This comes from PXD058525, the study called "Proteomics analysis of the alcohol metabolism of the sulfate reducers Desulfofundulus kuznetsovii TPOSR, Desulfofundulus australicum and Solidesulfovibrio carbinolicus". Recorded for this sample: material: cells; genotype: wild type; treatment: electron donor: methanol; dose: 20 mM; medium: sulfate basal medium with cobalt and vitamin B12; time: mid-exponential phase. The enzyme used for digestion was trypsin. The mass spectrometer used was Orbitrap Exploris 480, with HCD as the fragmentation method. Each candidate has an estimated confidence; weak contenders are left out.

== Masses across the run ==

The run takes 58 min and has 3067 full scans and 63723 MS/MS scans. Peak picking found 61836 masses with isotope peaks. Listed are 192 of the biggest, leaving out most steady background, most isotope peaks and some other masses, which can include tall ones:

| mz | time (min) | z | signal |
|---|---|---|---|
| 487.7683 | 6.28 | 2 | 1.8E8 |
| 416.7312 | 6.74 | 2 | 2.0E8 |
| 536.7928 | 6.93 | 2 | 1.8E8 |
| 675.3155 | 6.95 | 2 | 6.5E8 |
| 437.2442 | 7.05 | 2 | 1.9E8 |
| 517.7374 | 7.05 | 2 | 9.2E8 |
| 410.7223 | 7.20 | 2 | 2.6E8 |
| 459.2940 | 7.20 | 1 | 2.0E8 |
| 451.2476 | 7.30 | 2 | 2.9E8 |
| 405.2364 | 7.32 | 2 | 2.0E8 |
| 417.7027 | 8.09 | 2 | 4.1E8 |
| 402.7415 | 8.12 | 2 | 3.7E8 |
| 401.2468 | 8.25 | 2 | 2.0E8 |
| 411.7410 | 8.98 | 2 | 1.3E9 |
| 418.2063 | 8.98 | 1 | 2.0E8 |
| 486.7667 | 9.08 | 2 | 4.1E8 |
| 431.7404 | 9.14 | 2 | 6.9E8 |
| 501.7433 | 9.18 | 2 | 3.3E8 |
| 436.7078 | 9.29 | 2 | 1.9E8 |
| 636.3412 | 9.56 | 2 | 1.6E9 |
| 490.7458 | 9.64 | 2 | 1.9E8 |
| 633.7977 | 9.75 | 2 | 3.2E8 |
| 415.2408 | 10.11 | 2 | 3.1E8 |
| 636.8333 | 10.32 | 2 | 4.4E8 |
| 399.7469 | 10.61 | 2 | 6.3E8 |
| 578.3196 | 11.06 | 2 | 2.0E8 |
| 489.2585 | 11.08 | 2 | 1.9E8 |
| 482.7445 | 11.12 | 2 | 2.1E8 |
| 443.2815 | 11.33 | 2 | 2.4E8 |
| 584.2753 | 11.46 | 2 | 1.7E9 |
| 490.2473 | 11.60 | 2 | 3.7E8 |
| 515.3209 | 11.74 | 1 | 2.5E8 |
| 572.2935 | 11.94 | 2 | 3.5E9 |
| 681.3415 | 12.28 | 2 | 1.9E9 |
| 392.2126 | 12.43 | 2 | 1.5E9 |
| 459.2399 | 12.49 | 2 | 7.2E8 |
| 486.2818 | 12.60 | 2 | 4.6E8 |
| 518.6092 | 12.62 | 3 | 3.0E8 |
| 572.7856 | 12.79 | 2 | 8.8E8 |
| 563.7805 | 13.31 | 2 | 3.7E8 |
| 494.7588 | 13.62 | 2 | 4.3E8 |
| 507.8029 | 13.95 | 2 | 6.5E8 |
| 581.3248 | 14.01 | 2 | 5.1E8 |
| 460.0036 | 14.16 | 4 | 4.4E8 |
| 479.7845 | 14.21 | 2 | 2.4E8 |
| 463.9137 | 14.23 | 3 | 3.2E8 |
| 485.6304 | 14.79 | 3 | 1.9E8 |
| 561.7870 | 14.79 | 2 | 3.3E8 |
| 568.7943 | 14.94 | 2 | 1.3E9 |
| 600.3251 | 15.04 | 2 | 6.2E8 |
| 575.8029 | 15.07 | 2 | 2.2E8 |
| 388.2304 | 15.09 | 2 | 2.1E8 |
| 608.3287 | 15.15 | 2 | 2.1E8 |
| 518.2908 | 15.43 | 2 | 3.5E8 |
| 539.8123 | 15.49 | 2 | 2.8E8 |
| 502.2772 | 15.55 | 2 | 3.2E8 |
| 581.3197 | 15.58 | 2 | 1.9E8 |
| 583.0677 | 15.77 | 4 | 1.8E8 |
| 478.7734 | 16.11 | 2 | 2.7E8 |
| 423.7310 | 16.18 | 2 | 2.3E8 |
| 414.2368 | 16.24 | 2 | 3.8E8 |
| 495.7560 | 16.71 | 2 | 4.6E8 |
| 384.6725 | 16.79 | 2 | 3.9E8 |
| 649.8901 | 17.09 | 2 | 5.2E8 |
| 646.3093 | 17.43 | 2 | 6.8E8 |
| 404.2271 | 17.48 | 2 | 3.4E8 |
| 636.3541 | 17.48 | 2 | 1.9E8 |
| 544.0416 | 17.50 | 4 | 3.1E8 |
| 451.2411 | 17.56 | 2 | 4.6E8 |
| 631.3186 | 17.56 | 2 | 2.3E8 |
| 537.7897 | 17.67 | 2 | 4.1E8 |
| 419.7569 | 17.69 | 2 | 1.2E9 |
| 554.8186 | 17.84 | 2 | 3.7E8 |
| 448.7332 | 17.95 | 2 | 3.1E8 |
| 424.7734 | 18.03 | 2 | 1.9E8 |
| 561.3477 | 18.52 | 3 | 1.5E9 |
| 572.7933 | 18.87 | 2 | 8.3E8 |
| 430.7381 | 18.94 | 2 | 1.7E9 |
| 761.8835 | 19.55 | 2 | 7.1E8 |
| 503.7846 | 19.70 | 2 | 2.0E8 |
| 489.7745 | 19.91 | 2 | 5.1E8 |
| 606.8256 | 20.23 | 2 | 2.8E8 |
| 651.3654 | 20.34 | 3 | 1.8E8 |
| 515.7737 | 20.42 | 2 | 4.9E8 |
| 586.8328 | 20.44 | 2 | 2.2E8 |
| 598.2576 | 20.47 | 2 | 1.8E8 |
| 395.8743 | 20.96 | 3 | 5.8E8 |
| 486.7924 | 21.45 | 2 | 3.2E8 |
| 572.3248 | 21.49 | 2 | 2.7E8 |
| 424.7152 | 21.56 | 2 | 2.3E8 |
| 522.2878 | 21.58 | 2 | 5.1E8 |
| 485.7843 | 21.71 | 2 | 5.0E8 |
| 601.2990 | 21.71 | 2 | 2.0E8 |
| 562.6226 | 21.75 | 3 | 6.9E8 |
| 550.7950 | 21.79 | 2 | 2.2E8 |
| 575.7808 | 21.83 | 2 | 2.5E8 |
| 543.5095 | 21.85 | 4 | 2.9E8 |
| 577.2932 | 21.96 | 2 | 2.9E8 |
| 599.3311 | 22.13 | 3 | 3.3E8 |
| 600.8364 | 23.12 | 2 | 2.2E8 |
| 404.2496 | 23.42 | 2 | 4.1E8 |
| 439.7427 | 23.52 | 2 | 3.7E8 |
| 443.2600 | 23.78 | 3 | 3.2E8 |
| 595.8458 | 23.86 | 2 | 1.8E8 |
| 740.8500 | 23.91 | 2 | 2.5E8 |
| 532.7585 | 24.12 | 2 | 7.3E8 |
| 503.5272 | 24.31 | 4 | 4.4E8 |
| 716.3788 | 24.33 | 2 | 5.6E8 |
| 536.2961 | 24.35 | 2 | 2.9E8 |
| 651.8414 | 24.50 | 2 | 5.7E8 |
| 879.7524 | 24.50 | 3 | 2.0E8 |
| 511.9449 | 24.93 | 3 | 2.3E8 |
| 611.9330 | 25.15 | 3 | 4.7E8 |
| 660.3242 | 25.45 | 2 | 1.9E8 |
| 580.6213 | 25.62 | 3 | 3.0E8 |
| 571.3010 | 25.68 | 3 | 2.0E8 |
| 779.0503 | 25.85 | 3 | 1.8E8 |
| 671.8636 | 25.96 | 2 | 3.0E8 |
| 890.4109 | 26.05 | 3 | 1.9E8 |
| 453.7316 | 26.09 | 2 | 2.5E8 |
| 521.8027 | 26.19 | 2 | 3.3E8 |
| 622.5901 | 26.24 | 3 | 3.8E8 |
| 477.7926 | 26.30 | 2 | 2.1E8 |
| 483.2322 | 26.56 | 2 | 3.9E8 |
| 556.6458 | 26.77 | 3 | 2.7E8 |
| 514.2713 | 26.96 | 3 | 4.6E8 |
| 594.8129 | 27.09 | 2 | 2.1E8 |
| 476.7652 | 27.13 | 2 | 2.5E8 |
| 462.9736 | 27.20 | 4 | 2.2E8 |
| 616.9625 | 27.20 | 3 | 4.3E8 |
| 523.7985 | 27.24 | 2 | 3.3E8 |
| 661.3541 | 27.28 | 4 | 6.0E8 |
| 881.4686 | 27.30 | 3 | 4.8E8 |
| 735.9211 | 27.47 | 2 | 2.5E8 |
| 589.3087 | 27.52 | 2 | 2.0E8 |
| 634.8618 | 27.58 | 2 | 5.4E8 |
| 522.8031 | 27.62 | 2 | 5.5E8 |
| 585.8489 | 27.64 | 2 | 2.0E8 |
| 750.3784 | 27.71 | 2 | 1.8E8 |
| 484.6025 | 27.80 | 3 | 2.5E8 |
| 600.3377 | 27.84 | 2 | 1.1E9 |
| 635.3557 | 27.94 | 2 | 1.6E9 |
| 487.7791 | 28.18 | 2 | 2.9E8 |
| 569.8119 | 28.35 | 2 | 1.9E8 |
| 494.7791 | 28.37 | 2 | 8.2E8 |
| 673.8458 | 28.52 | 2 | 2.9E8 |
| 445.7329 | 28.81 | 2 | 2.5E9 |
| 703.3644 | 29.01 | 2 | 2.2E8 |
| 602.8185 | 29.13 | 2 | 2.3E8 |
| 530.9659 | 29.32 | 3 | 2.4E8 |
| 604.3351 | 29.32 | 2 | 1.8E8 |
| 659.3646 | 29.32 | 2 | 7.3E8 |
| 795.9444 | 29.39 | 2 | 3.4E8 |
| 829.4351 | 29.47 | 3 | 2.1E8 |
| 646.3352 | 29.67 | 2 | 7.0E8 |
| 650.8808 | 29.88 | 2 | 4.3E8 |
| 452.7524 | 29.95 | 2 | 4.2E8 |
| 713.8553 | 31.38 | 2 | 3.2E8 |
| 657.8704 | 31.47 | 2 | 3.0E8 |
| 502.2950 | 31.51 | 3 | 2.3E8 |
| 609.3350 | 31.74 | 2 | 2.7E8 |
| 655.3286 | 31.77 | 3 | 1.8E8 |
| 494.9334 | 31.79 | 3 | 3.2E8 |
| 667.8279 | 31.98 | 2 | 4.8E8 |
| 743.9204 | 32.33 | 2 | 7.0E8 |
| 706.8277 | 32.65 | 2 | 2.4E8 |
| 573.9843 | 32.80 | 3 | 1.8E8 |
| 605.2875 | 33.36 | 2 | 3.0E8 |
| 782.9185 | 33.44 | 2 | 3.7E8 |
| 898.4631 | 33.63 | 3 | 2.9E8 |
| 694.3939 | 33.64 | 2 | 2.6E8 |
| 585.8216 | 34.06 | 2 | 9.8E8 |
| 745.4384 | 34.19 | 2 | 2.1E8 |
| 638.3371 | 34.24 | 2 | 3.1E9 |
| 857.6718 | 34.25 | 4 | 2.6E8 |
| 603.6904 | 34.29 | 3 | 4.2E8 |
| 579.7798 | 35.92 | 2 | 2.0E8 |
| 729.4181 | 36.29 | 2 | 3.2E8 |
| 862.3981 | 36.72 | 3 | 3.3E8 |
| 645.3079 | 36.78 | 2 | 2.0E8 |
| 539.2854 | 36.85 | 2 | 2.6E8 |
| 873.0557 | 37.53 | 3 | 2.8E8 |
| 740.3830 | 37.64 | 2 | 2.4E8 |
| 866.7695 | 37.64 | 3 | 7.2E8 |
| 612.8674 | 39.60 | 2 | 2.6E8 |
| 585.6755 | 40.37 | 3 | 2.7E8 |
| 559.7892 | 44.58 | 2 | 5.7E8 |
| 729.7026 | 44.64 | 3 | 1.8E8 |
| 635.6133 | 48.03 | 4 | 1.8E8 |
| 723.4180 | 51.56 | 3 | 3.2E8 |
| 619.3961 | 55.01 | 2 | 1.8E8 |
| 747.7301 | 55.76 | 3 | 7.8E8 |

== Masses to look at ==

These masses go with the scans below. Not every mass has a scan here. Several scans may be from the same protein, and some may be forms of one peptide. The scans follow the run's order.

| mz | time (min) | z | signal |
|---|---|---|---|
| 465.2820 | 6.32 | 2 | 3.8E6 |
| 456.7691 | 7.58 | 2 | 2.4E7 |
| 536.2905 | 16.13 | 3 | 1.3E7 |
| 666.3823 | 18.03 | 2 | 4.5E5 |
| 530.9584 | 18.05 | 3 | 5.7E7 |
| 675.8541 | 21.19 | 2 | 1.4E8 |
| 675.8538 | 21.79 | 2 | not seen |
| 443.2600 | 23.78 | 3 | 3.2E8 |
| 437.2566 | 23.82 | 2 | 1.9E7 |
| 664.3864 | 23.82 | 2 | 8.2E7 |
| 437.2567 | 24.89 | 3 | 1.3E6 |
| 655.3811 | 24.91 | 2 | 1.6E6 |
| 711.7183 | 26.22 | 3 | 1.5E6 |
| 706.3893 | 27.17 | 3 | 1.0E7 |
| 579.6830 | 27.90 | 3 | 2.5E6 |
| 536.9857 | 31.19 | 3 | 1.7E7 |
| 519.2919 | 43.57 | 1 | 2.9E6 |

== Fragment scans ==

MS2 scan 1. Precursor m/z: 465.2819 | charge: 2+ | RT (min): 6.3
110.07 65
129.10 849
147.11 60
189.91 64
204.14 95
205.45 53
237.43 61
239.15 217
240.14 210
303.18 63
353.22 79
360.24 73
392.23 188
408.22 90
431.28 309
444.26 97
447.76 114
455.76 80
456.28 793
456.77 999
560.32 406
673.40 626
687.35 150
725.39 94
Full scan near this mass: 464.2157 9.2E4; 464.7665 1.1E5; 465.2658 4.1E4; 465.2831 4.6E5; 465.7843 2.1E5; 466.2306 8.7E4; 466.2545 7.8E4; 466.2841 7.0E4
Explained peaks: parent-17^2 at 456.77; y1-18 at 129.10; parent-18^2 at 456.28; y6 at 673.40; y5 at 560.32; y4 at 431.28; b2-18 at 239.15; b2-17 at 240.14; b7^2 at 392.23; b3-17 at 353.22; y3 at 360.24; y1 at 147.11
Likeliest peptide: QKIEAGRK
Probability: 0.99
Could also be: -
Source protein: Uncharacterized protein (C3Y92_01315, A0A4P6HLI5, Solidesulfovibrio carbinolicus)

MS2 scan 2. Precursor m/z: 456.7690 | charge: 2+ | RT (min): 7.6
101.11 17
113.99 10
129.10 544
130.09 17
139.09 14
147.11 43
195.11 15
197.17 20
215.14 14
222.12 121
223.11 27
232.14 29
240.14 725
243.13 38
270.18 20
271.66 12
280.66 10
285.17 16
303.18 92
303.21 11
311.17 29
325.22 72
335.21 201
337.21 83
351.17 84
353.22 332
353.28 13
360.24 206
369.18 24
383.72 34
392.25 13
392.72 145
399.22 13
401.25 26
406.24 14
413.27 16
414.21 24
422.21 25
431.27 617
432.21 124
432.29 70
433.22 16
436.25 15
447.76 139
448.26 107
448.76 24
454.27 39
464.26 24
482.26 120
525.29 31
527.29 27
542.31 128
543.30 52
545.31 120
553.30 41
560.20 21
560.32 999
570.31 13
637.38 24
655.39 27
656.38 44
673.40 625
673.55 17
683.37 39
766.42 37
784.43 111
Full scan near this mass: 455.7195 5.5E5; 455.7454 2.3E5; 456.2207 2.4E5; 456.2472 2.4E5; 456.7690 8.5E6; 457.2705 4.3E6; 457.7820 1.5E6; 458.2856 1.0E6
Relative to scan 1, this peptide measures about 17.03 Da lighter. Recurring here: scan 1's y1, y3, y4, y5 and y6. Moved by the same mass, divided by the ion's charge: scan 1's b7^2 to 383.72.
Explained peaks: y5 at 560.32; b2 at 240.14; y6 at 673.40; y4 at 431.27; y1-18 at 129.10; b3 at 353.22; y3 at 360.24; b3-18 at 335.21; parent-18^2 at 447.76; y5-18 at 542.31; b2-18 at 222.12; b4 at 482.26; y6^2 at 337.21; a3 at 325.22; y6-17 at 656.38; y1 at 147.11; b5 at 553.30; a4 at 454.27; int. IE at 243.13; b7 at 766.42; b7^2 at 383.72; y6-18 at 655.39; b2-17 at 223.11; y7^2 at 401.25; b4-18 at 464.26; y1-17 at 130.09; imm K at 101.11; int. AGR at 285.17; y4-18 at 413.27; int. IE-28 at 215.14; y7-18^2 at 392.25; y5-18^2 at 271.66; y5^2 at 280.66
Likeliest peptide: [Gln->pyro-Glu]-QKIEAGRK
Probability: 0.99
Could also be: -
Source protein: Uncharacterized protein (C3Y92_01315, A0A4P6HLI5, Solidesulfovibrio carbinolicus)

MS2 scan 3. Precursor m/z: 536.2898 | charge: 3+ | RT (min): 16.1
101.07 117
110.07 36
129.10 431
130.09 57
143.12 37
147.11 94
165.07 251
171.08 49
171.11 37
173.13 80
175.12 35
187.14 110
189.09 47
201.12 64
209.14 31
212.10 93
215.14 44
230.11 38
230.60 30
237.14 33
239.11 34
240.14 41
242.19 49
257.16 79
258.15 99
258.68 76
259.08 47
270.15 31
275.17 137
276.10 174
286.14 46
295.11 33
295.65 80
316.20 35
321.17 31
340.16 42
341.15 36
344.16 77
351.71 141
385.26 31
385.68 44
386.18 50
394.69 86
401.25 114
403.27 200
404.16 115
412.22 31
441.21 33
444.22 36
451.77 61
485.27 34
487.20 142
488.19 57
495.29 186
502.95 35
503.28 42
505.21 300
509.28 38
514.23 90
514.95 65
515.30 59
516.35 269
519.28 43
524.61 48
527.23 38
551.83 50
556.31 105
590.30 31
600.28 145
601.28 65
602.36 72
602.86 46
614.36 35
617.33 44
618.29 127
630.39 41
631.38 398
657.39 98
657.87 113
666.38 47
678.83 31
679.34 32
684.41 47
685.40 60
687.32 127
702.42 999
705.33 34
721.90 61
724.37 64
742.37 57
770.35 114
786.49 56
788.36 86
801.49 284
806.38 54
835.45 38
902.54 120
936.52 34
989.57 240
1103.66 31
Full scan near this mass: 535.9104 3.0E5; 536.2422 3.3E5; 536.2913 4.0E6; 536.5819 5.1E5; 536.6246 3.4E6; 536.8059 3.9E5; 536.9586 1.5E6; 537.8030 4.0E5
Explained peaks: y6 at 702.42; y1-18 at 129.10; y5 at 631.38; b4 at 505.21; y7 at 801.49; y4 at 516.35; y9 at 989.57; y3 at 403.27; y9^2 at 495.29; b2 at 276.10; b5-18 at 600.28; b4-18 at 487.20; y6^2 at 351.71; y2 at 275.17; b5 at 618.29; b6-18 at 687.32; y8 at 902.54; imm Q at 101.07; b3 at 404.16; y7^2 at 401.25; y12-17^2 at 657.87; int. TI-28 at 187.14; y2-17 at 258.15; y12-18^2 at 657.39; y1 at 147.11; b2-64 at 212.10; b7-18 at 788.36; int. IS-28 at 173.13; y2-18 at 257.16; y4^2 at 258.68; int. IS at 201.12; y13-17^2 at 721.90; y8^2 at 451.77; y6-17 at 685.40; b7-64 at 742.37; y1-17 at 130.09; b7 at 806.38; y10^2 at 551.83; int. ST-18 at 171.08; int. IK at 242.19; y12^2 at 666.38; int. ST at 189.09; b2-17 at 259.08; y6-18 at 684.41; int. VAD at 286.14; int. TI at 215.14; b3-64 at 340.16; int. QT at 230.11; int. VA at 171.11; int. VA-28 at 143.12; y5^2 at 316.20; y5-17 at 614.36; int. DIKQ at 485.27; b6 at 705.33; b4-64 at 441.21; y3-18 at 385.26; a5 at 590.30
Likeliest peptide: M[Oxidation]QQTISTVADIKQK
Probability: 0.99
Could also be: -
Source protein: Uncharacterized protein (C3Y92_01315, A0A4P6HLI5, Solidesulfovibrio carbinolicus)

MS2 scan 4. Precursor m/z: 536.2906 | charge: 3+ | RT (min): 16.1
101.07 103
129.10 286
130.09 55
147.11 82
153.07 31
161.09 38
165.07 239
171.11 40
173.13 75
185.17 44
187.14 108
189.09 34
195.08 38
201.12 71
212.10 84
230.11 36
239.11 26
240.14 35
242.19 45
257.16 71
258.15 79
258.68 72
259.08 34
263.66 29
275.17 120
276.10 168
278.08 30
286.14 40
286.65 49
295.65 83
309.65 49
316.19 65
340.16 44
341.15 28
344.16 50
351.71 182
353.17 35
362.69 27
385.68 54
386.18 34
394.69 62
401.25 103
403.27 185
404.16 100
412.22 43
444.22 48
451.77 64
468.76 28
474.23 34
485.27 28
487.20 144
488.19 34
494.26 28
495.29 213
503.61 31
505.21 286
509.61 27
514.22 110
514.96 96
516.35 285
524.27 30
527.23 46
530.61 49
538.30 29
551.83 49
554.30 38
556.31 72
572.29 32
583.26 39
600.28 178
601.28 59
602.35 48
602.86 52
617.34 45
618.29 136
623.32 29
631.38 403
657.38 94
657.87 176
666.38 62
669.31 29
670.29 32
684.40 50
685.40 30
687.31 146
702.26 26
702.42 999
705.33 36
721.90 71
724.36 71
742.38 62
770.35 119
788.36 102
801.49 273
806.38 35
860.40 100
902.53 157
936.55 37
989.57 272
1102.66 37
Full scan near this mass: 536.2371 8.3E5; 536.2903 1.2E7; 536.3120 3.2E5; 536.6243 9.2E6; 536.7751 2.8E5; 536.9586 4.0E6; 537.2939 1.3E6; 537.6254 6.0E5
Same precursor as scan 3 and at about the same time. Shared peaks include that scan's y7, y7^2, y8, y8^2, y9, y9^2, y10^2 and y12^2.
Explained peaks: y6 at 702.42; y5 at 631.38; y1-18 at 129.10; b4 at 505.21; y4 at 516.35; y7 at 801.49; y9 at 989.57; y9^2 at 495.29; y3 at 403.27; y6^2 at 351.71; b5-18 at 600.28; y12-17^2 at 657.87; b2 at 276.10; y8 at 902.53; b6-18 at 687.31; b4-18 at 487.20; b5 at 618.29; y2 at 275.17; y7^2 at 401.25; imm Q at 101.07; b7-18 at 788.36; b3 at 404.16; parent-64^3 at 514.96; y12-18^2 at 657.38; b2-64 at 212.10; y1 at 147.11; y2-17 at 258.15; int. IS-28 at 173.13; y4^2 at 258.68; int. IS at 201.12; y13-17^2 at 721.90; y2-18 at 257.16; y5^2 at 316.19; y8^2 at 451.77; b7-64 at 742.38; y12^2 at 666.38; y1-17 at 130.09; y11^2 M+1 at 602.86; y6-18 at 684.40; parent-17^3 at 530.61; y10^2 at 551.83; y11^2 at 602.35; int. IK at 242.19; b3-64 at 340.16; int. VAD at 286.14; int. VA at 171.11; int. ST-28 at 161.09; b5-64 at 554.30; y10 at 1102.66; int. QT at 230.11; b6 at 705.33; b7 at 806.38; int. ST at 189.09; b2-17 at 259.08; b4-17 at 488.19; y6-17 at 685.40; int. DIKQ at 485.27
Likeliest peptide: M[Oxidation]QQTISTVADIKQK
Probability: 0.99
Could also be: -
Source protein: Uncharacterized protein (C3Y92_01315, A0A4P6HLI5, Solidesulfovibrio carbinolicus)

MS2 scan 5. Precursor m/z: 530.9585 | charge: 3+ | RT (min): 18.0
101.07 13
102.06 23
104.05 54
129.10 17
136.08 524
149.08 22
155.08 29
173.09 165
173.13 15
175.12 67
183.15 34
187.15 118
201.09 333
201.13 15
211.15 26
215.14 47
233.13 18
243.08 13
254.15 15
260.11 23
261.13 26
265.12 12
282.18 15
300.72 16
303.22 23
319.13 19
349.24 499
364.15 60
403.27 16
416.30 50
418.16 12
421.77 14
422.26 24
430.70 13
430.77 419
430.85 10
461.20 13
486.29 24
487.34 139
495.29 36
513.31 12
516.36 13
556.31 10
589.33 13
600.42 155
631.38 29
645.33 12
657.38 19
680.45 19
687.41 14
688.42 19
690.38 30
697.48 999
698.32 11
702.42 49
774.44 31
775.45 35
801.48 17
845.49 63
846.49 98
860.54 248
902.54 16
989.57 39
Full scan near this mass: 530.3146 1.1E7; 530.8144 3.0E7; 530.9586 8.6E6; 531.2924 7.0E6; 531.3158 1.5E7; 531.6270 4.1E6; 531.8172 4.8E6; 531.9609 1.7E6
Relative to scan 3, this peptide measures about 15.99 Da lighter. Recurring here: scan 3's y3, y4, y5, y6, y7, y8, y9 and y9^2. Shifted by that mass: that scan's b2 to 260.11.
Explained peaks: imm M at 104.05; y6 at 702.42; y9 at 989.57; y9^2 at 495.29; y5 at 631.38; y9-18^2 at 486.29; b2 at 260.11; y12-18^2 at 657.38; y1-18 at 129.10; y7 at 801.48; y3 at 403.27; y8 at 902.54; b2-17 at 243.08; y4 at 516.36; imm Q at 101.07
Likeliest peptide: MQQTISTVADIKQK
Probability: 0.90
Could also be: -
Source protein: Uncharacterized protein (C3Y92_01315, A0A4P6HLI5, Solidesulfovibrio carbinolicus)
Likely interfering peptide: AEYPLAIKR, charge 2, m/z 530.81; its peaks: y1 at 175.12; b2 at 201.09; y2 at 303.22; b3 at 364.15; y3 at 416.30; b4 at 461.20; y4 at 487.34; y5 at 600.42; b6 at 645.33; y6 at 697.48; y7 at 860.54

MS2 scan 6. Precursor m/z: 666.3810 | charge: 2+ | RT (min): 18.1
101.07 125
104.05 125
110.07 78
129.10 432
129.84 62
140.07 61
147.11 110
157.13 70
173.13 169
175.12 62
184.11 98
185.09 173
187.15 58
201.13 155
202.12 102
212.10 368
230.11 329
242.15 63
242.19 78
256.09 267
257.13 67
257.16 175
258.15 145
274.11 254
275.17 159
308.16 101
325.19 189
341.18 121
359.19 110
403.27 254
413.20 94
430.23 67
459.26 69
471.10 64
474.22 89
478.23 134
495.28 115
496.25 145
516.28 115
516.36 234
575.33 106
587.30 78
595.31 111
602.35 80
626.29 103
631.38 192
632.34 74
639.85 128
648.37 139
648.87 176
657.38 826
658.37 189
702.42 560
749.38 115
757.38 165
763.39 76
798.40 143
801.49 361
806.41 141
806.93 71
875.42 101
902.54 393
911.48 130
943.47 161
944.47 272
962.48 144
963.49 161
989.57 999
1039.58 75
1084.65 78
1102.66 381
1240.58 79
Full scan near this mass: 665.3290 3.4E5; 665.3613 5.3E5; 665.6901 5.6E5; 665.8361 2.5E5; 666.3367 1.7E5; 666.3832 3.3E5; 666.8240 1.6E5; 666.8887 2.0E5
Compared with scan 5, the neutral mass is about 259.11 Da lighter. The two peak together, so the shorter may have broken off the longer in the ion source. The peaks in common include scan 5's y3, y4, y5, y6, y7, y8, y9 and y9^2.
Explained peaks: y9 at 989.57; parent-18^2 at 657.38; y6 at 702.42; y1-18 at 129.10; y8 at 902.54; y10 at 1102.66; b2-18 at 212.10; y7 at 801.49; b2 at 230.11; y3 at 403.27; y4 at 516.36; y5 at 631.38; b3-18 at 325.19; y2-18 at 257.16; int. IS-28 at 173.13; y2 at 275.17; int. IS at 201.13; y2-17 at 258.15; b8-18 at 798.40; b9-18 at 911.48; a1 at 101.07; y9^2 at 495.28; int. STVA at 359.19; y1 at 147.11; a2 at 202.12; b4-17 at 413.20; y11^2 at 602.35; int. IK at 242.19; y10-18 at 1084.65; b10-18 at 1039.58; b4 at 430.23
Likeliest peptide: QTISTVADIKQK
Probability: 0.99
Could also be: -
Source protein: Uncharacterized protein (C3Y92_01315, A0A4P6HLI5, Solidesulfovibrio carbinolicus)

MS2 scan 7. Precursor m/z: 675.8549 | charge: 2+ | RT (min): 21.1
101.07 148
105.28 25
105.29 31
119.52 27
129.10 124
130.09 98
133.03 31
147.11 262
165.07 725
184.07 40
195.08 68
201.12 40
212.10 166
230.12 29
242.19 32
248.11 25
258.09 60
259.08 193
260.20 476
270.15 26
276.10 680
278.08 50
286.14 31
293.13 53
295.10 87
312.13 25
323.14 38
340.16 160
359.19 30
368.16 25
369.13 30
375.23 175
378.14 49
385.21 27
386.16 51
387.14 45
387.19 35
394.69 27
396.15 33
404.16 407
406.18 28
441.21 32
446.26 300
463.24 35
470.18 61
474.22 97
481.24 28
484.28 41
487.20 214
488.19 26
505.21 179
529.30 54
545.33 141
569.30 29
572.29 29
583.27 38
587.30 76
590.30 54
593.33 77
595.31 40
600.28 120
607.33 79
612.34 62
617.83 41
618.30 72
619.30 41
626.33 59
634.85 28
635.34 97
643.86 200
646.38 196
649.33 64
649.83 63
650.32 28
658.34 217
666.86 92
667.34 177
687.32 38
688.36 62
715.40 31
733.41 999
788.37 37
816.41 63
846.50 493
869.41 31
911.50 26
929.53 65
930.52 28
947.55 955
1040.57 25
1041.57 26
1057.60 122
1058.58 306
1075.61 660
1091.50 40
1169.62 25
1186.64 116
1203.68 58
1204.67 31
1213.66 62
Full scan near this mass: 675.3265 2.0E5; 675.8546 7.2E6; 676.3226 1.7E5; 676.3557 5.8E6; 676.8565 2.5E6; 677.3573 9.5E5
Against scan 3, this peptide measures about 256.15 Da lighter. Recurring here: scan 3's b2, b3, b4 and y1. Shifted by that mass: scan 3's y4 to 260.20 (y2 here), y5 to 375.23 (y3 here), y6 to 446.26 (y4 here), y7 to 545.33 (y5 here), y8 to 646.38 (y6 here).
Explained peaks: y7 at 733.41; y9 at 947.55; b2 at 276.10; y10 at 1075.61; y8 at 846.50; y2 at 260.20; b3 at 404.16; y10-17 at 1058.58; y4 at 446.26; y1 at 147.11; b4-18 at 487.20; parent-64^2 at 643.86; y6 at 646.38; b2-17 at 259.08; b4 at 505.21; parent-17^2 at 667.34; y3 at 375.23; b2-64 at 212.10; b3-64 at 340.16; imm Q at 101.07; y5 at 545.33; y1-18 at 129.10; y10-18 at 1057.60; b5-18 at 600.28; y11-17 at 1186.64; y1-17 at 130.09; parent-18^2 at 666.86; y11-18^2 at 593.33; y9-18 at 929.53; b2-18 at 258.09; y10-18^2 at 529.30; b3-17 at 387.14; b10 at 1091.50; int. IS at 201.12; b6-18 at 687.32; b7-18 at 788.37; int. TVAD at 387.19; y2-18 at 242.19; b4-64 at 441.21; y7-18 at 715.40; int. VAD at 286.14; int. STVA at 359.19; int. QT at 230.12; y9-17 at 930.52; a2 at 248.11
Likeliest peptide: M[Oxidation]QQTISTVADIK
Probability: 0.99
Could also be: -
Source protein: Uncharacterized protein (C3Y92_01315, A0A4P6HLI5, Solidesulfovibrio carbinolicus)

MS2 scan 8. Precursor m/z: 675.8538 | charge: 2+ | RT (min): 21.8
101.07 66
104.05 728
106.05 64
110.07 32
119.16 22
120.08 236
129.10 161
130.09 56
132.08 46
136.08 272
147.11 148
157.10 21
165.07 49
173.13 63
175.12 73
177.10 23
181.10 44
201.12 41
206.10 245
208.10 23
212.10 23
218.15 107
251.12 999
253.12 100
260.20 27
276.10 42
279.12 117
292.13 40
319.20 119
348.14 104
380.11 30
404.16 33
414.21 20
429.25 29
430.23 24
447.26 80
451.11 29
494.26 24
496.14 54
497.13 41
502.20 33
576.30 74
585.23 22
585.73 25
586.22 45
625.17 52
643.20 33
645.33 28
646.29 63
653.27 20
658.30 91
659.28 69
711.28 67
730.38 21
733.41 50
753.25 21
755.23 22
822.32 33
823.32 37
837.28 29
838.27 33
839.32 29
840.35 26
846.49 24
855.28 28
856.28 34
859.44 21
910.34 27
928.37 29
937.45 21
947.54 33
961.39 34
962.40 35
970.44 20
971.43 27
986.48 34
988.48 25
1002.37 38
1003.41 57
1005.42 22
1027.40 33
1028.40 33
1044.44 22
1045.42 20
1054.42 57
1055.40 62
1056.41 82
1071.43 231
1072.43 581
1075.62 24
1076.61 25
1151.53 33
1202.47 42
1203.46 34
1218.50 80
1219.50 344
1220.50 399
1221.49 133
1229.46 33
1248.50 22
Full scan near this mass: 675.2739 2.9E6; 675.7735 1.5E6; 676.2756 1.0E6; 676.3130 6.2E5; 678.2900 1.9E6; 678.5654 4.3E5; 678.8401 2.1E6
The same precursor as scan 7. The peaks in common include that scan's b2, b3, y1, y2, y7, y8, y9 and y10.
Explained peaks: imm M at 104.05; y1-18 at 129.10; y1 at 147.11; imm Q at 101.07; y1-17 at 130.09; y7 at 733.41; b2 at 276.10; b3 at 404.16; y9 at 947.54; y2 at 260.20; y8 at 846.49; y10 at 1075.62; b2-64 at 212.10
Likeliest peptide: M[Oxidation]QQTISTVADIK
Probability: 0.90
Could also be: -
Source protein: Uncharacterized protein (C3Y92_01315, A0A4P6HLI5, Solidesulfovibrio carbinolicus)

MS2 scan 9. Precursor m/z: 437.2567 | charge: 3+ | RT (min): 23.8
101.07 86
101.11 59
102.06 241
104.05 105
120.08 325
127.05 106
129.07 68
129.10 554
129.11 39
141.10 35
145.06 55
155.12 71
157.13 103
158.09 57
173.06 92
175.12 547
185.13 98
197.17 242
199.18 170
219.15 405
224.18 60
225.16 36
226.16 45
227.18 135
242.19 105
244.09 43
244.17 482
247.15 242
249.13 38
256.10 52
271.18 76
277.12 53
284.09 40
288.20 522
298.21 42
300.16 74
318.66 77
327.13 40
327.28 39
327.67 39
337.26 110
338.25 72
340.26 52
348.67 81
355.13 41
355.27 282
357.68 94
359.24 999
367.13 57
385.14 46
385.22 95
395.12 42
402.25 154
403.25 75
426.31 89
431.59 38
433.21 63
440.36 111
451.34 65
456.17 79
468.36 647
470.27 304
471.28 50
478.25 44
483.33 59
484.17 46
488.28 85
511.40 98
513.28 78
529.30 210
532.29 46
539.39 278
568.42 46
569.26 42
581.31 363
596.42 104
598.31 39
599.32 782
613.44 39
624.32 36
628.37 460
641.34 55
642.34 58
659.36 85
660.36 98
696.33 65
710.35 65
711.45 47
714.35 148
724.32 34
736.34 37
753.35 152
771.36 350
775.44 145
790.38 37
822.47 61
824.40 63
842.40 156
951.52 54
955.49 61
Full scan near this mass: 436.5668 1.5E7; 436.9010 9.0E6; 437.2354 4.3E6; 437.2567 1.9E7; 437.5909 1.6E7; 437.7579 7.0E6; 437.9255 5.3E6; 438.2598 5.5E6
Explained peaks: y3 at 359.24; y5 at 599.32; b4 at 468.36; y1 at 175.12; y2 at 288.20; y5-18 at 581.31; y7 at 771.36; y4-18 at 470.27; b3 at 355.27; b5 at 539.39; imm E at 102.06; int. LL-28 at 199.18; y8 at 842.40; y7-18 at 753.35; y6 at 714.35; int. LL at 227.18; a4 at 440.36; b3-18 at 337.26; b2 at 242.19; b6 at 596.42; int. LA-28 at 157.13; a5 at 511.40; int. LA at 185.13; y6^2 at 357.68; int. GD at 173.06; int. AG-28 at 101.07; y4 at 488.28; y6-18^2 at 348.67; y2-17 at 271.18; y5^2 at 300.16; b3-17 at 338.25; int. AG at 129.07; y6-18 at 696.33; b4-17 at 451.34; y8-18 at 824.40; b8 at 822.47; y9 at 955.49; b2-18 at 224.18; a1 at 101.11; y1-17 at 158.09; int. GD-28 at 145.06; b9 at 951.52; int. LLL at 340.26; b7 at 711.45; a6 at 568.42; y9^2 at 478.25; int. AGD at 244.09; int. LLA at 298.21; int. AGDE[Dehydrated] at 355.13; int. GDE[Dehydrated] at 284.09; a3 at 327.28; imm R at 129.11; parent-17^3 at 431.59; b2-17 at 225.16
Likeliest peptide: KLLLAGDE[Dehydrated]EALR
Probability: 0.75
Could also be: KLLLAGDEE[Dehydrated]ALR (confidence 0.10)
Source protein: Uncharacterized protein (C3Y92_01315, A0A4P6HLI5, Solidesulfovibrio carbinolicus)

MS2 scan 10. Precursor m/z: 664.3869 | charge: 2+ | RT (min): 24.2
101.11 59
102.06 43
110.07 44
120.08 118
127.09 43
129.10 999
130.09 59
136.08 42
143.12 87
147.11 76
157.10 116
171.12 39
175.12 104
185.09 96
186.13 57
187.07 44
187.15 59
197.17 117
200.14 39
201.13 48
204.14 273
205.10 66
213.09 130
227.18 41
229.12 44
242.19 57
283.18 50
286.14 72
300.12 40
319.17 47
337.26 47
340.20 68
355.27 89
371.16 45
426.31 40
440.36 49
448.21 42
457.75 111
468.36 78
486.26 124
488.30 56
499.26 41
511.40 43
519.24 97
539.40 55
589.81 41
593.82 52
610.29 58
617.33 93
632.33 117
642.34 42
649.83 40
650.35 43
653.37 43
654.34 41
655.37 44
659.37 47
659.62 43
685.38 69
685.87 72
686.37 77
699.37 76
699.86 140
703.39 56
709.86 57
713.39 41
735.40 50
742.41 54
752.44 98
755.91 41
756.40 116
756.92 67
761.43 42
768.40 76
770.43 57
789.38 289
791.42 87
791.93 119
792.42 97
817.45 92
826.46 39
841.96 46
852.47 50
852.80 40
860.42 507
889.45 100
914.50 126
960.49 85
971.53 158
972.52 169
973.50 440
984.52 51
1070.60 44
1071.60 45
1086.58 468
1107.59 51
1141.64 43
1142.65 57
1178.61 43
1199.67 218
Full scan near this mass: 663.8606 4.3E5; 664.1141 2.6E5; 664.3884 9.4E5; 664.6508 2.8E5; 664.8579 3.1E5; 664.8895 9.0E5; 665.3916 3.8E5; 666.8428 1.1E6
Explained peaks: y8 at 860.42; y10 at 1086.58; y9 at 973.50; y7 at 789.38; y11 at 1199.67; y1 at 175.12; y5 at 617.33; b3 at 355.27; b4 at 468.36; a1 at 101.11; b2 at 242.19; y4 at 488.30; b5 at 539.40; a4 at 440.36; b3-18 at 337.26; parent-18^2 at 655.37; imm E at 102.06; a5 at 511.40
Likeliest peptide: KLLLAGDEEALR
Probability: 0.99
Could also be: -
Source protein: Uncharacterized protein (C3Y92_01315, A0A4P6HLI5, Solidesulfovibrio carbinolicus)

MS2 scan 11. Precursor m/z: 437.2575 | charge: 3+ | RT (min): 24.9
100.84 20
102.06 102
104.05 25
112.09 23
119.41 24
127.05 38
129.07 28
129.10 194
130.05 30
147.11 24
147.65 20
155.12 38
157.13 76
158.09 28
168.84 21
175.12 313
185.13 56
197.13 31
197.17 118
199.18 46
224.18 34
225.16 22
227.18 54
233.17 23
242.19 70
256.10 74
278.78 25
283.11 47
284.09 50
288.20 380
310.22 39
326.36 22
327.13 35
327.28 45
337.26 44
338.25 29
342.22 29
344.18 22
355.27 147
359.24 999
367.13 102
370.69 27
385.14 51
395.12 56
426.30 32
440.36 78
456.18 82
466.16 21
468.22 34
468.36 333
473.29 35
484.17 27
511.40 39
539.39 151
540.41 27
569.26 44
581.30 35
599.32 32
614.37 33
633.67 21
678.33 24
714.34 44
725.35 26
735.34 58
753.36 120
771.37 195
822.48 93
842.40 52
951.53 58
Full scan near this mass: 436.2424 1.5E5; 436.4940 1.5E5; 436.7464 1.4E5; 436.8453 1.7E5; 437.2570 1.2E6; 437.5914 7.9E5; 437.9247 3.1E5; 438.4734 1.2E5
Compared with scan 10, this peptide measures about 18.01 Da lighter. Shared peaks include scan 10's b2, b3, b4, b5 and y1. Moved by the same mass: scan 10's y5 to 599.32, y7 to 771.37, y8 to 842.40.
Explained peaks: y3 at 359.24; y2 at 288.20; b4 at 468.36; y1 at 175.12; y7 at 771.37; b5 at 539.39; b3 at 355.27; y7-18 at 753.36; imm E at 102.06; b8 at 822.48; a4 at 440.36; int. LA-28 at 157.13; b2 at 242.19; b9 at 951.53; int. LA at 185.13; int. LL at 227.18; y8 at 842.40; int. GDE[Dehydrated] at 284.09; int. LL-28 at 199.18; a3 at 327.28; y6 at 714.34; b3-18 at 337.26; a5 at 511.40; y5-18 at 581.30; b2-18 at 224.18; y5 at 599.32; y3-17 at 342.22; y1-17 at 158.09; int. AG at 129.07; imm R-17 at 112.09; b2-17 at 225.16
Likeliest peptide: KLLLAGDE[Dehydrated]EALR
Probability: 0.55
Could also be: KLLLAGD[Dehydrated]EEALR (confidence 0.20); KLLLAGDEE[Dehydrated]ALR (confidence 0.15)
Source protein: Uncharacterized protein (C3Y92_01315, A0A4P6HLI5, Solidesulfovibrio carbinolicus)

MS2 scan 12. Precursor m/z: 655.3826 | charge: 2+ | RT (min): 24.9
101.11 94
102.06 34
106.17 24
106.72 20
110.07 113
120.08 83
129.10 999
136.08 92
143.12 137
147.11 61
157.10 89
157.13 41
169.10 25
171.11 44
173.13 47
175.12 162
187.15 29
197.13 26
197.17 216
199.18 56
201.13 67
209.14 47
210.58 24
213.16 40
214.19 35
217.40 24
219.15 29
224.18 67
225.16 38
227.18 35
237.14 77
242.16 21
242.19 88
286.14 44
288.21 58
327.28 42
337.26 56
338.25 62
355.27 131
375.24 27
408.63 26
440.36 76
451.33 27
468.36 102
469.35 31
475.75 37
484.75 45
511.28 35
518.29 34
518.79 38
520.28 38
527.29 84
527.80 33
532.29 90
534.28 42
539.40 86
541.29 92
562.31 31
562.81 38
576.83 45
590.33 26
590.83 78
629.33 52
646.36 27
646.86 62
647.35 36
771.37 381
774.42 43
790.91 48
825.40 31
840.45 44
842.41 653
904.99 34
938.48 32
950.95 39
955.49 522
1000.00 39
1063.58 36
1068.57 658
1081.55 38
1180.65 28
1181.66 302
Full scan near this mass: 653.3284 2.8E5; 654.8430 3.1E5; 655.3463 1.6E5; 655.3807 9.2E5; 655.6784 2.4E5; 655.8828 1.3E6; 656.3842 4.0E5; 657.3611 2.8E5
Relative to scan 10, this peptide measures about 18.01 Da lighter. Shared peaks include scan 10's b2, b3, b4, b5 and y1. Shifted by that mass: scan 10's y7 to 771.37, y8 to 842.41, y9 to 955.49, y10 to 1068.57, y11 to 1181.66.
Explained peaks: y10 at 1068.57; y8 at 842.41; y9 at 955.49; y7 at 771.37; y11 at 1181.66; y1 at 175.12; b3 at 355.27; b4 at 468.36; a1 at 101.11; b2 at 242.19; b5 at 539.40; a4 at 440.36; b2-18 at 224.18; b3-17 at 338.25; y2 at 288.21; int. LL-28 at 199.18; b3-18 at 337.26; a3 at 327.28; b2-17 at 225.16; int. LL at 227.18; a2 at 214.19; imm E at 102.06; b4-17 at 451.33
Likeliest peptide: KLLLAGD[Dehydrated]EEALR
Probability: 0.50
Could also be: KLLLAGDE[Dehydrated]EALR (confidence 0.20); KLLLAGDEE[Dehydrated]ALR (confidence 0.20); something else (confidence 0.10)
Source protein: Uncharacterized protein (C3Y92_01315, A0A4P6HLI5, Solidesulfovibrio carbinolicus)

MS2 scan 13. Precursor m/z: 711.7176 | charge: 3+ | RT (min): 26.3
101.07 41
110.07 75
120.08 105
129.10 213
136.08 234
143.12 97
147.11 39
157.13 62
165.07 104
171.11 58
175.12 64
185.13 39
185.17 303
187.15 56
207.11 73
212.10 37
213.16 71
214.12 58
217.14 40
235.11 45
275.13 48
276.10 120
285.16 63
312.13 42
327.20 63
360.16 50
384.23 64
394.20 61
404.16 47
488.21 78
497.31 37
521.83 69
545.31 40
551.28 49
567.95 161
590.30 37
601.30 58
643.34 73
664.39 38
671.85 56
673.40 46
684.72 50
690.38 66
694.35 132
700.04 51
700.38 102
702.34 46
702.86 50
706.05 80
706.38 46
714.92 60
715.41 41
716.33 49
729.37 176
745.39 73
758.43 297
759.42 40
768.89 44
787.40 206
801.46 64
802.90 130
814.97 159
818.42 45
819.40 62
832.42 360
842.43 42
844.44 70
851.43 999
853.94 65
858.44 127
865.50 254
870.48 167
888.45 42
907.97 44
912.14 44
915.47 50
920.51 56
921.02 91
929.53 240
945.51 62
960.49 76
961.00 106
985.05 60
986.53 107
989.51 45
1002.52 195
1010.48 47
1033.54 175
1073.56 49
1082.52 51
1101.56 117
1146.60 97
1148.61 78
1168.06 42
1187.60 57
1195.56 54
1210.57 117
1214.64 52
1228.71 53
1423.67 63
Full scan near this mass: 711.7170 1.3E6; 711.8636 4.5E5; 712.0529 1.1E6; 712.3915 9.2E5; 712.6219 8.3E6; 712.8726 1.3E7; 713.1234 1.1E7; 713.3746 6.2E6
Relative to scan 4, this peptide measures about 526.28 Da heavier. Shared peaks include that scan's b2 and b3. Moved by the same mass, divided by the ion's charge: scan 4's y1 to 673.40 (y6 here), y2 to 801.46 (y7 here), y4^2 to 521.83 (y9^2 here), y6 to 1228.71 (y11 here), y7^2 to 664.39 (y12^2 here).
Explained peaks: y14^2 at 758.43; y16^2 at 865.50; y17^2 at 929.53; y15^2 at 814.97; b2 at 276.10; y17-17^2 at 921.02; parent-17^3 at 706.05; y9^2 at 521.83; y1 at 175.12; y7 at 801.46; y18-17^2 at 985.05; y13^2 at 714.92; y17-18^2 at 920.51; y11 at 1228.71; b3 at 404.16; y6 at 673.40; imm Q at 101.07; y5 at 545.31; y12^2 at 664.39; b2-64 at 212.10
Likeliest peptide: M[Oxidation]QQTISTVADIKQKIEAGR
Probability: 0.99
Could also be: -
Source protein: Uncharacterized protein (C3Y92_01315, A0A4P6HLI5, Solidesulfovibrio carbinolicus)
Likely interfering peptide: IVGGVAVINVGAATETEM[Oxidation]KEK, charge 3, m/z 711.39; its peaks: y1 at 147.11; b2 at 213.16; b4 at 327.20; b6 at 497.31; y11 at 1210.57; y13 at 1423.67

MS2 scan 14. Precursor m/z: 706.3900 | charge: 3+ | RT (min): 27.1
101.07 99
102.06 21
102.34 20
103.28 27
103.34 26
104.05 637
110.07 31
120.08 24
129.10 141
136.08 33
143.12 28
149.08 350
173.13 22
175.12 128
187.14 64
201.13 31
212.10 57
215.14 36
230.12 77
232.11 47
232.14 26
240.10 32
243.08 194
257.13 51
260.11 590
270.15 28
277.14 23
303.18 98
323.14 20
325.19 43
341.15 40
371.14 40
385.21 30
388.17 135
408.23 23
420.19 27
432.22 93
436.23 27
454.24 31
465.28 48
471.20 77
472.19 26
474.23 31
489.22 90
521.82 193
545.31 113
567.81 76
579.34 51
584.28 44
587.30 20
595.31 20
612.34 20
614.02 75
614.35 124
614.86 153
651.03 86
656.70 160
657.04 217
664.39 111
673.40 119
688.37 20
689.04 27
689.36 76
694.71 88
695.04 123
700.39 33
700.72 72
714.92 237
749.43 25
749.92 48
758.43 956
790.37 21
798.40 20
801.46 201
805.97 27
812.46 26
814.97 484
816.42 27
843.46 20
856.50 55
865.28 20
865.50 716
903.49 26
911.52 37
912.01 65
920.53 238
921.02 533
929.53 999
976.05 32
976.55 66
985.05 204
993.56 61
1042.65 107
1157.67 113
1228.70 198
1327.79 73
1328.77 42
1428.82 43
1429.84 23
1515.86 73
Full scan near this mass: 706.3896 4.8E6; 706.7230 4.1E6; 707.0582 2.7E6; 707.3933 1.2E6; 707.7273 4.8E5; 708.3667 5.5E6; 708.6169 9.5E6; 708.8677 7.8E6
Compared with scan 13, this peptide measures about 15.98 Da lighter. Shared peaks include that scan's y9^2, y11, y12^2, y13^2, y14^2, y15^2, y16^2 and y17^2.
Explained peaks: y17^2 at 929.53; y14^2 at 758.43; y16^2 at 865.50; imm M at 104.05; b2 at 260.11; y17-17^2 at 921.02; y15^2 at 814.97; y17-18^2 at 920.53; y13^2 at 714.92; y18-17^2 at 985.05; y7 at 801.46; y11 at 1228.70; b2-17 at 243.08; y9^2 at 521.82; y11^2 at 614.86; b3 at 388.17; y1 at 175.12; y6 at 673.40; y10 at 1157.67; y5 at 545.31; y12^2 at 664.39; y9 at 1042.65; imm Q at 101.07; y3 at 303.18; y4 at 432.22; b4 at 489.22; b4-18 at 471.20; int. QT at 230.12; y12 at 1327.79; y14 at 1515.86; parent-17^3 at 700.72; int. TI-28 at 187.14; y18^2 at 993.56; int. QT-18 at 212.10; y16-18^2 at 856.50; y10^2 at 579.34; int. QQ at 257.13; y8^2 at 465.28; y14-17^2 at 749.92; a2 at 232.11; b5-18 at 584.28; y13 at 1428.82; b3-17 at 371.14; int. TI at 215.14; parent-18^3 at 700.39; int. IS at 201.13; y15-18^2 at 805.97; y2 at 232.14; b4-17 at 472.19; y14-18^2 at 749.43; int. IS-28 at 173.13; imm E at 102.06; b7 at 790.37; b15^2 at 843.46
Likeliest peptide: MQQTISTVADIKQKIEAGR
Probability: 0.99
Could also be: -
Source protein: Uncharacterized protein (C3Y92_01315, A0A4P6HLI5, Solidesulfovibrio carbinolicus)

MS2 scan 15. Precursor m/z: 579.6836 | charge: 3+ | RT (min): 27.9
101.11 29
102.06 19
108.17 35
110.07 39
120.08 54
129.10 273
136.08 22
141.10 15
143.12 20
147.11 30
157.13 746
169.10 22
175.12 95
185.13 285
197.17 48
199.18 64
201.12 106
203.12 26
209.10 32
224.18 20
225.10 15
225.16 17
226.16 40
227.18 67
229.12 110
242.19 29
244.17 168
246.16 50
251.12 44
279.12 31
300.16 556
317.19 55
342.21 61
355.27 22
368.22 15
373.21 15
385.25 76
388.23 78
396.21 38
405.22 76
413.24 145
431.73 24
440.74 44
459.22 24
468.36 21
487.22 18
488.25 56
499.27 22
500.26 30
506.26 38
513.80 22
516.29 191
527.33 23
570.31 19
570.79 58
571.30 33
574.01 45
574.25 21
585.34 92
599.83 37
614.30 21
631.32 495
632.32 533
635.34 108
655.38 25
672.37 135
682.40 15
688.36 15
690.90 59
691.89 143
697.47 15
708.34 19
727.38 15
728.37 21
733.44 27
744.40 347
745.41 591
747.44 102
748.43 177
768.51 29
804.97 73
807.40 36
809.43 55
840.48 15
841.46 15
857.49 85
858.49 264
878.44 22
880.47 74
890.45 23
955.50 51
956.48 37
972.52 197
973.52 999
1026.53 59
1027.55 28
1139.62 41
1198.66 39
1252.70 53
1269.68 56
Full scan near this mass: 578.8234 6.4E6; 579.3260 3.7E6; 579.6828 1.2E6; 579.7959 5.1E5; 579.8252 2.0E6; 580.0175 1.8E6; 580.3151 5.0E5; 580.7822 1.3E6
Compared with scan 10, this peptide measures about 409.27 Da heavier. Shared peaks include scan 10's b2, b3 and b4. Shifted by that mass: scan 10's y7 to 1198.66 (y11 here), y8 to 1269.68 (y12 here).
Explained peaks: y1-18 at 129.10; y14^2 at 748.43; y2 at 244.17; y13^2 at 691.89; y12^2 at 635.34; b14^2 at 747.44; y15^2 at 804.97; b13^2 at 690.90; y12 at 1269.68; parent-17^3 at 574.01; y2-18 at 226.16; y11 at 1198.66; y11^2 at 599.83; y1 at 147.11; b2 at 242.19; a1 at 101.11; y7 at 768.51; b12^2 at 655.38; b3 at 355.27; y9^2 at 513.80; b4 at 468.36; b2-18 at 224.18; imm E at 102.06; b2-17 at 225.16; y6 at 697.47; b8 at 840.48
Likeliest peptide: KLLLAGDEEALRALPK
Probability: 0.90
Could also be: -
Source protein: Uncharacterized protein (C3Y92_01315, A0A4P6HLI5, Solidesulfovibrio carbinolicus)
Likely interfering peptide: AIDLLDQAAAR, charge 2, m/z 578.82; its peaks: y1 at 175.12; b2 at 185.13; y2 at 246.16; b3 at 300.16; y3 at 317.19; y4 at 388.23; b4 at 413.24; y5 at 516.29; y6 at 631.32; y7 at 744.40; y8 at 857.49; y9 at 972.52

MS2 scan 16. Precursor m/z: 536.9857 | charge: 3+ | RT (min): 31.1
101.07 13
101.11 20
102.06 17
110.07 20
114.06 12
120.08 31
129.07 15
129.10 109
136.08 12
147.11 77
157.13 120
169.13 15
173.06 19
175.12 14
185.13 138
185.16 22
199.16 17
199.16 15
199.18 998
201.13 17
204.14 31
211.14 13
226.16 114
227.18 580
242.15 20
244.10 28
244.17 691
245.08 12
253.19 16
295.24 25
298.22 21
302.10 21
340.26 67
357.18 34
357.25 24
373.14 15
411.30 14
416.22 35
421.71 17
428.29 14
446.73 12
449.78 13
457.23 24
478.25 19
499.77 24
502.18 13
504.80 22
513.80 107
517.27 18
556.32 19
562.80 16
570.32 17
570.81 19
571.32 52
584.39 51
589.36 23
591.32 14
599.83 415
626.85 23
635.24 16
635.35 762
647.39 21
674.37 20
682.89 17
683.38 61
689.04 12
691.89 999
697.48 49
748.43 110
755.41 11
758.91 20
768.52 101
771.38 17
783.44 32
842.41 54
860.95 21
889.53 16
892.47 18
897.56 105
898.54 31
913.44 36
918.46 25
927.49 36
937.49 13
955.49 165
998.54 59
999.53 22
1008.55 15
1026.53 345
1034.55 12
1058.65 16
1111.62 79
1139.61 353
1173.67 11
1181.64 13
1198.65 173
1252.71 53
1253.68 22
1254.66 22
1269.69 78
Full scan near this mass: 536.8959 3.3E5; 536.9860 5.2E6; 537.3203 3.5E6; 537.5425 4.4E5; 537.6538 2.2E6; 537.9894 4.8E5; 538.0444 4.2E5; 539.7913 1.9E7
Compared with scan 15, this peptide measures about 128.09 Da lighter. Recurring here: that scan's y7, y9^2, y11, y11^2, y12, y12^2, y13^2 and y14^2. Moved by the same mass, divided by the ion's charge: that scan's b3 to 227.18 (b2 here), b4 to 340.26 (b3 here), b13^2 to 626.85 (b12^2 here).
Explained peaks: y13^2 at 691.89; a2 at 199.18; y12^2 at 635.35; y2 at 244.17; b2 at 227.18; y11^2 at 599.83; y11 at 1198.65; int. LA at 185.13; int. LA-28 at 157.13; y2-18 at 226.16; y14^2 at 748.43; y1-18 at 129.10; y9^2 at 513.80; y8 at 897.56; y7 at 768.52; y12 at 1269.69; y1 at 147.11; b3 at 340.26; y13-17^2 at 683.38; b12 at 1252.71; y10^2 at 571.32; y5 at 584.39; y6 at 697.48; int. LAGD at 357.18; int. AGD at 244.10; y3 at 357.25; b12^2 at 626.85; y9-18^2 at 504.80; int. LLA at 298.22; int. GDE at 302.10; int. LAG at 242.15; imm K at 101.11; int. GD at 173.06; imm E at 102.06; y13-18^2 at 682.89; y10-17^2 at 562.80; int. AG at 129.07; int. AGDE at 373.14; b4 at 411.30; y4 at 428.29; int. LP at 211.14; b11 at 1181.64; int. AG-28 at 101.07; int. DE at 245.08
Likeliest peptide: LLLAGDEEALRALPK
Probability: 0.99
Could also be: -
Source protein: Uncharacterized protein (C3Y92_01315, A0A4P6HLI5, Solidesulfovibrio carbinolicus)

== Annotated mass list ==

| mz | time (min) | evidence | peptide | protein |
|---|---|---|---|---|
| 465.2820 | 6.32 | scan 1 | QKIEAGRK | Uncharacterized protein (A0A4P6HLI5) |
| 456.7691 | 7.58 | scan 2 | [Gln->pyro-Glu]-QKIEAGRK | Uncharacterized protein (A0A4P6HLI5) |
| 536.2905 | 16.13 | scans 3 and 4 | M[Oxidation]QQTISTVADIKQK | Uncharacterized protein (A0A4P6HLI5) |
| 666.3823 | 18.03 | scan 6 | QTISTVADIKQK | Uncharacterized protein (A0A4P6HLI5) |
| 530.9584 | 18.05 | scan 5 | MQQTISTVADIKQK | Uncharacterized protein (A0A4P6HLI5) |
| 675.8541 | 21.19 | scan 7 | M[Oxidation]QQTISTVADIK | Uncharacterized protein (A0A4P6HLI5) |
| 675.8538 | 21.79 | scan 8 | M[Oxidation]QQTISTVADIK | Uncharacterized protein (A0A4P6HLI5) |
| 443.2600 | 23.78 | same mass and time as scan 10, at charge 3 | KLLLAGDEEALR | Uncharacterized protein (A0A4P6HLI5) |
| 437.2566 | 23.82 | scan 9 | KLLLAGDE[Dehydrated]EALR (site uncertain) | Uncharacterized protein (A0A4P6HLI5) |
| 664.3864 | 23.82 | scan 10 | KLLLAGDEEALR | Uncharacterized protein (A0A4P6HLI5) |
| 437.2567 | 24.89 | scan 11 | KLLLAGDE[Dehydrated]EALR (site uncertain) | Uncharacterized protein (A0A4P6HLI5) |
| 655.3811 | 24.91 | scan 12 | KLLLAGD[Dehydrated]EEALR (site uncertain) | Uncharacterized protein (A0A4P6HLI5) |
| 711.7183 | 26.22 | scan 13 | M[Oxidation]QQTISTVADIKQKIEAGR | Uncharacterized protein (A0A4P6HLI5) |
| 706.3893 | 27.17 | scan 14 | MQQTISTVADIKQKIEAGR | Uncharacterized protein (A0A4P6HLI5) |
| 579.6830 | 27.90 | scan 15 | KLLLAGDEEALRALPK | Uncharacterized protein (A0A4P6HLI5) |
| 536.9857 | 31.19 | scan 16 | LLLAGDEEALRALPK | Uncharacterized protein (A0A4P6HLI5) |
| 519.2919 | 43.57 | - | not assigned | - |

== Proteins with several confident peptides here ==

- Scans 1, 2, 3, 4, 5, 6, 7, 8, 9, 10, 11, 12, 13, 14, 15 and 16: 8 peptides of Uncharacterized protein (C3Y92_01315, A0A4P6HLI5, Solidesulfovibrio carbinolicus). These scans cover residues 1-35 of its 333 residues.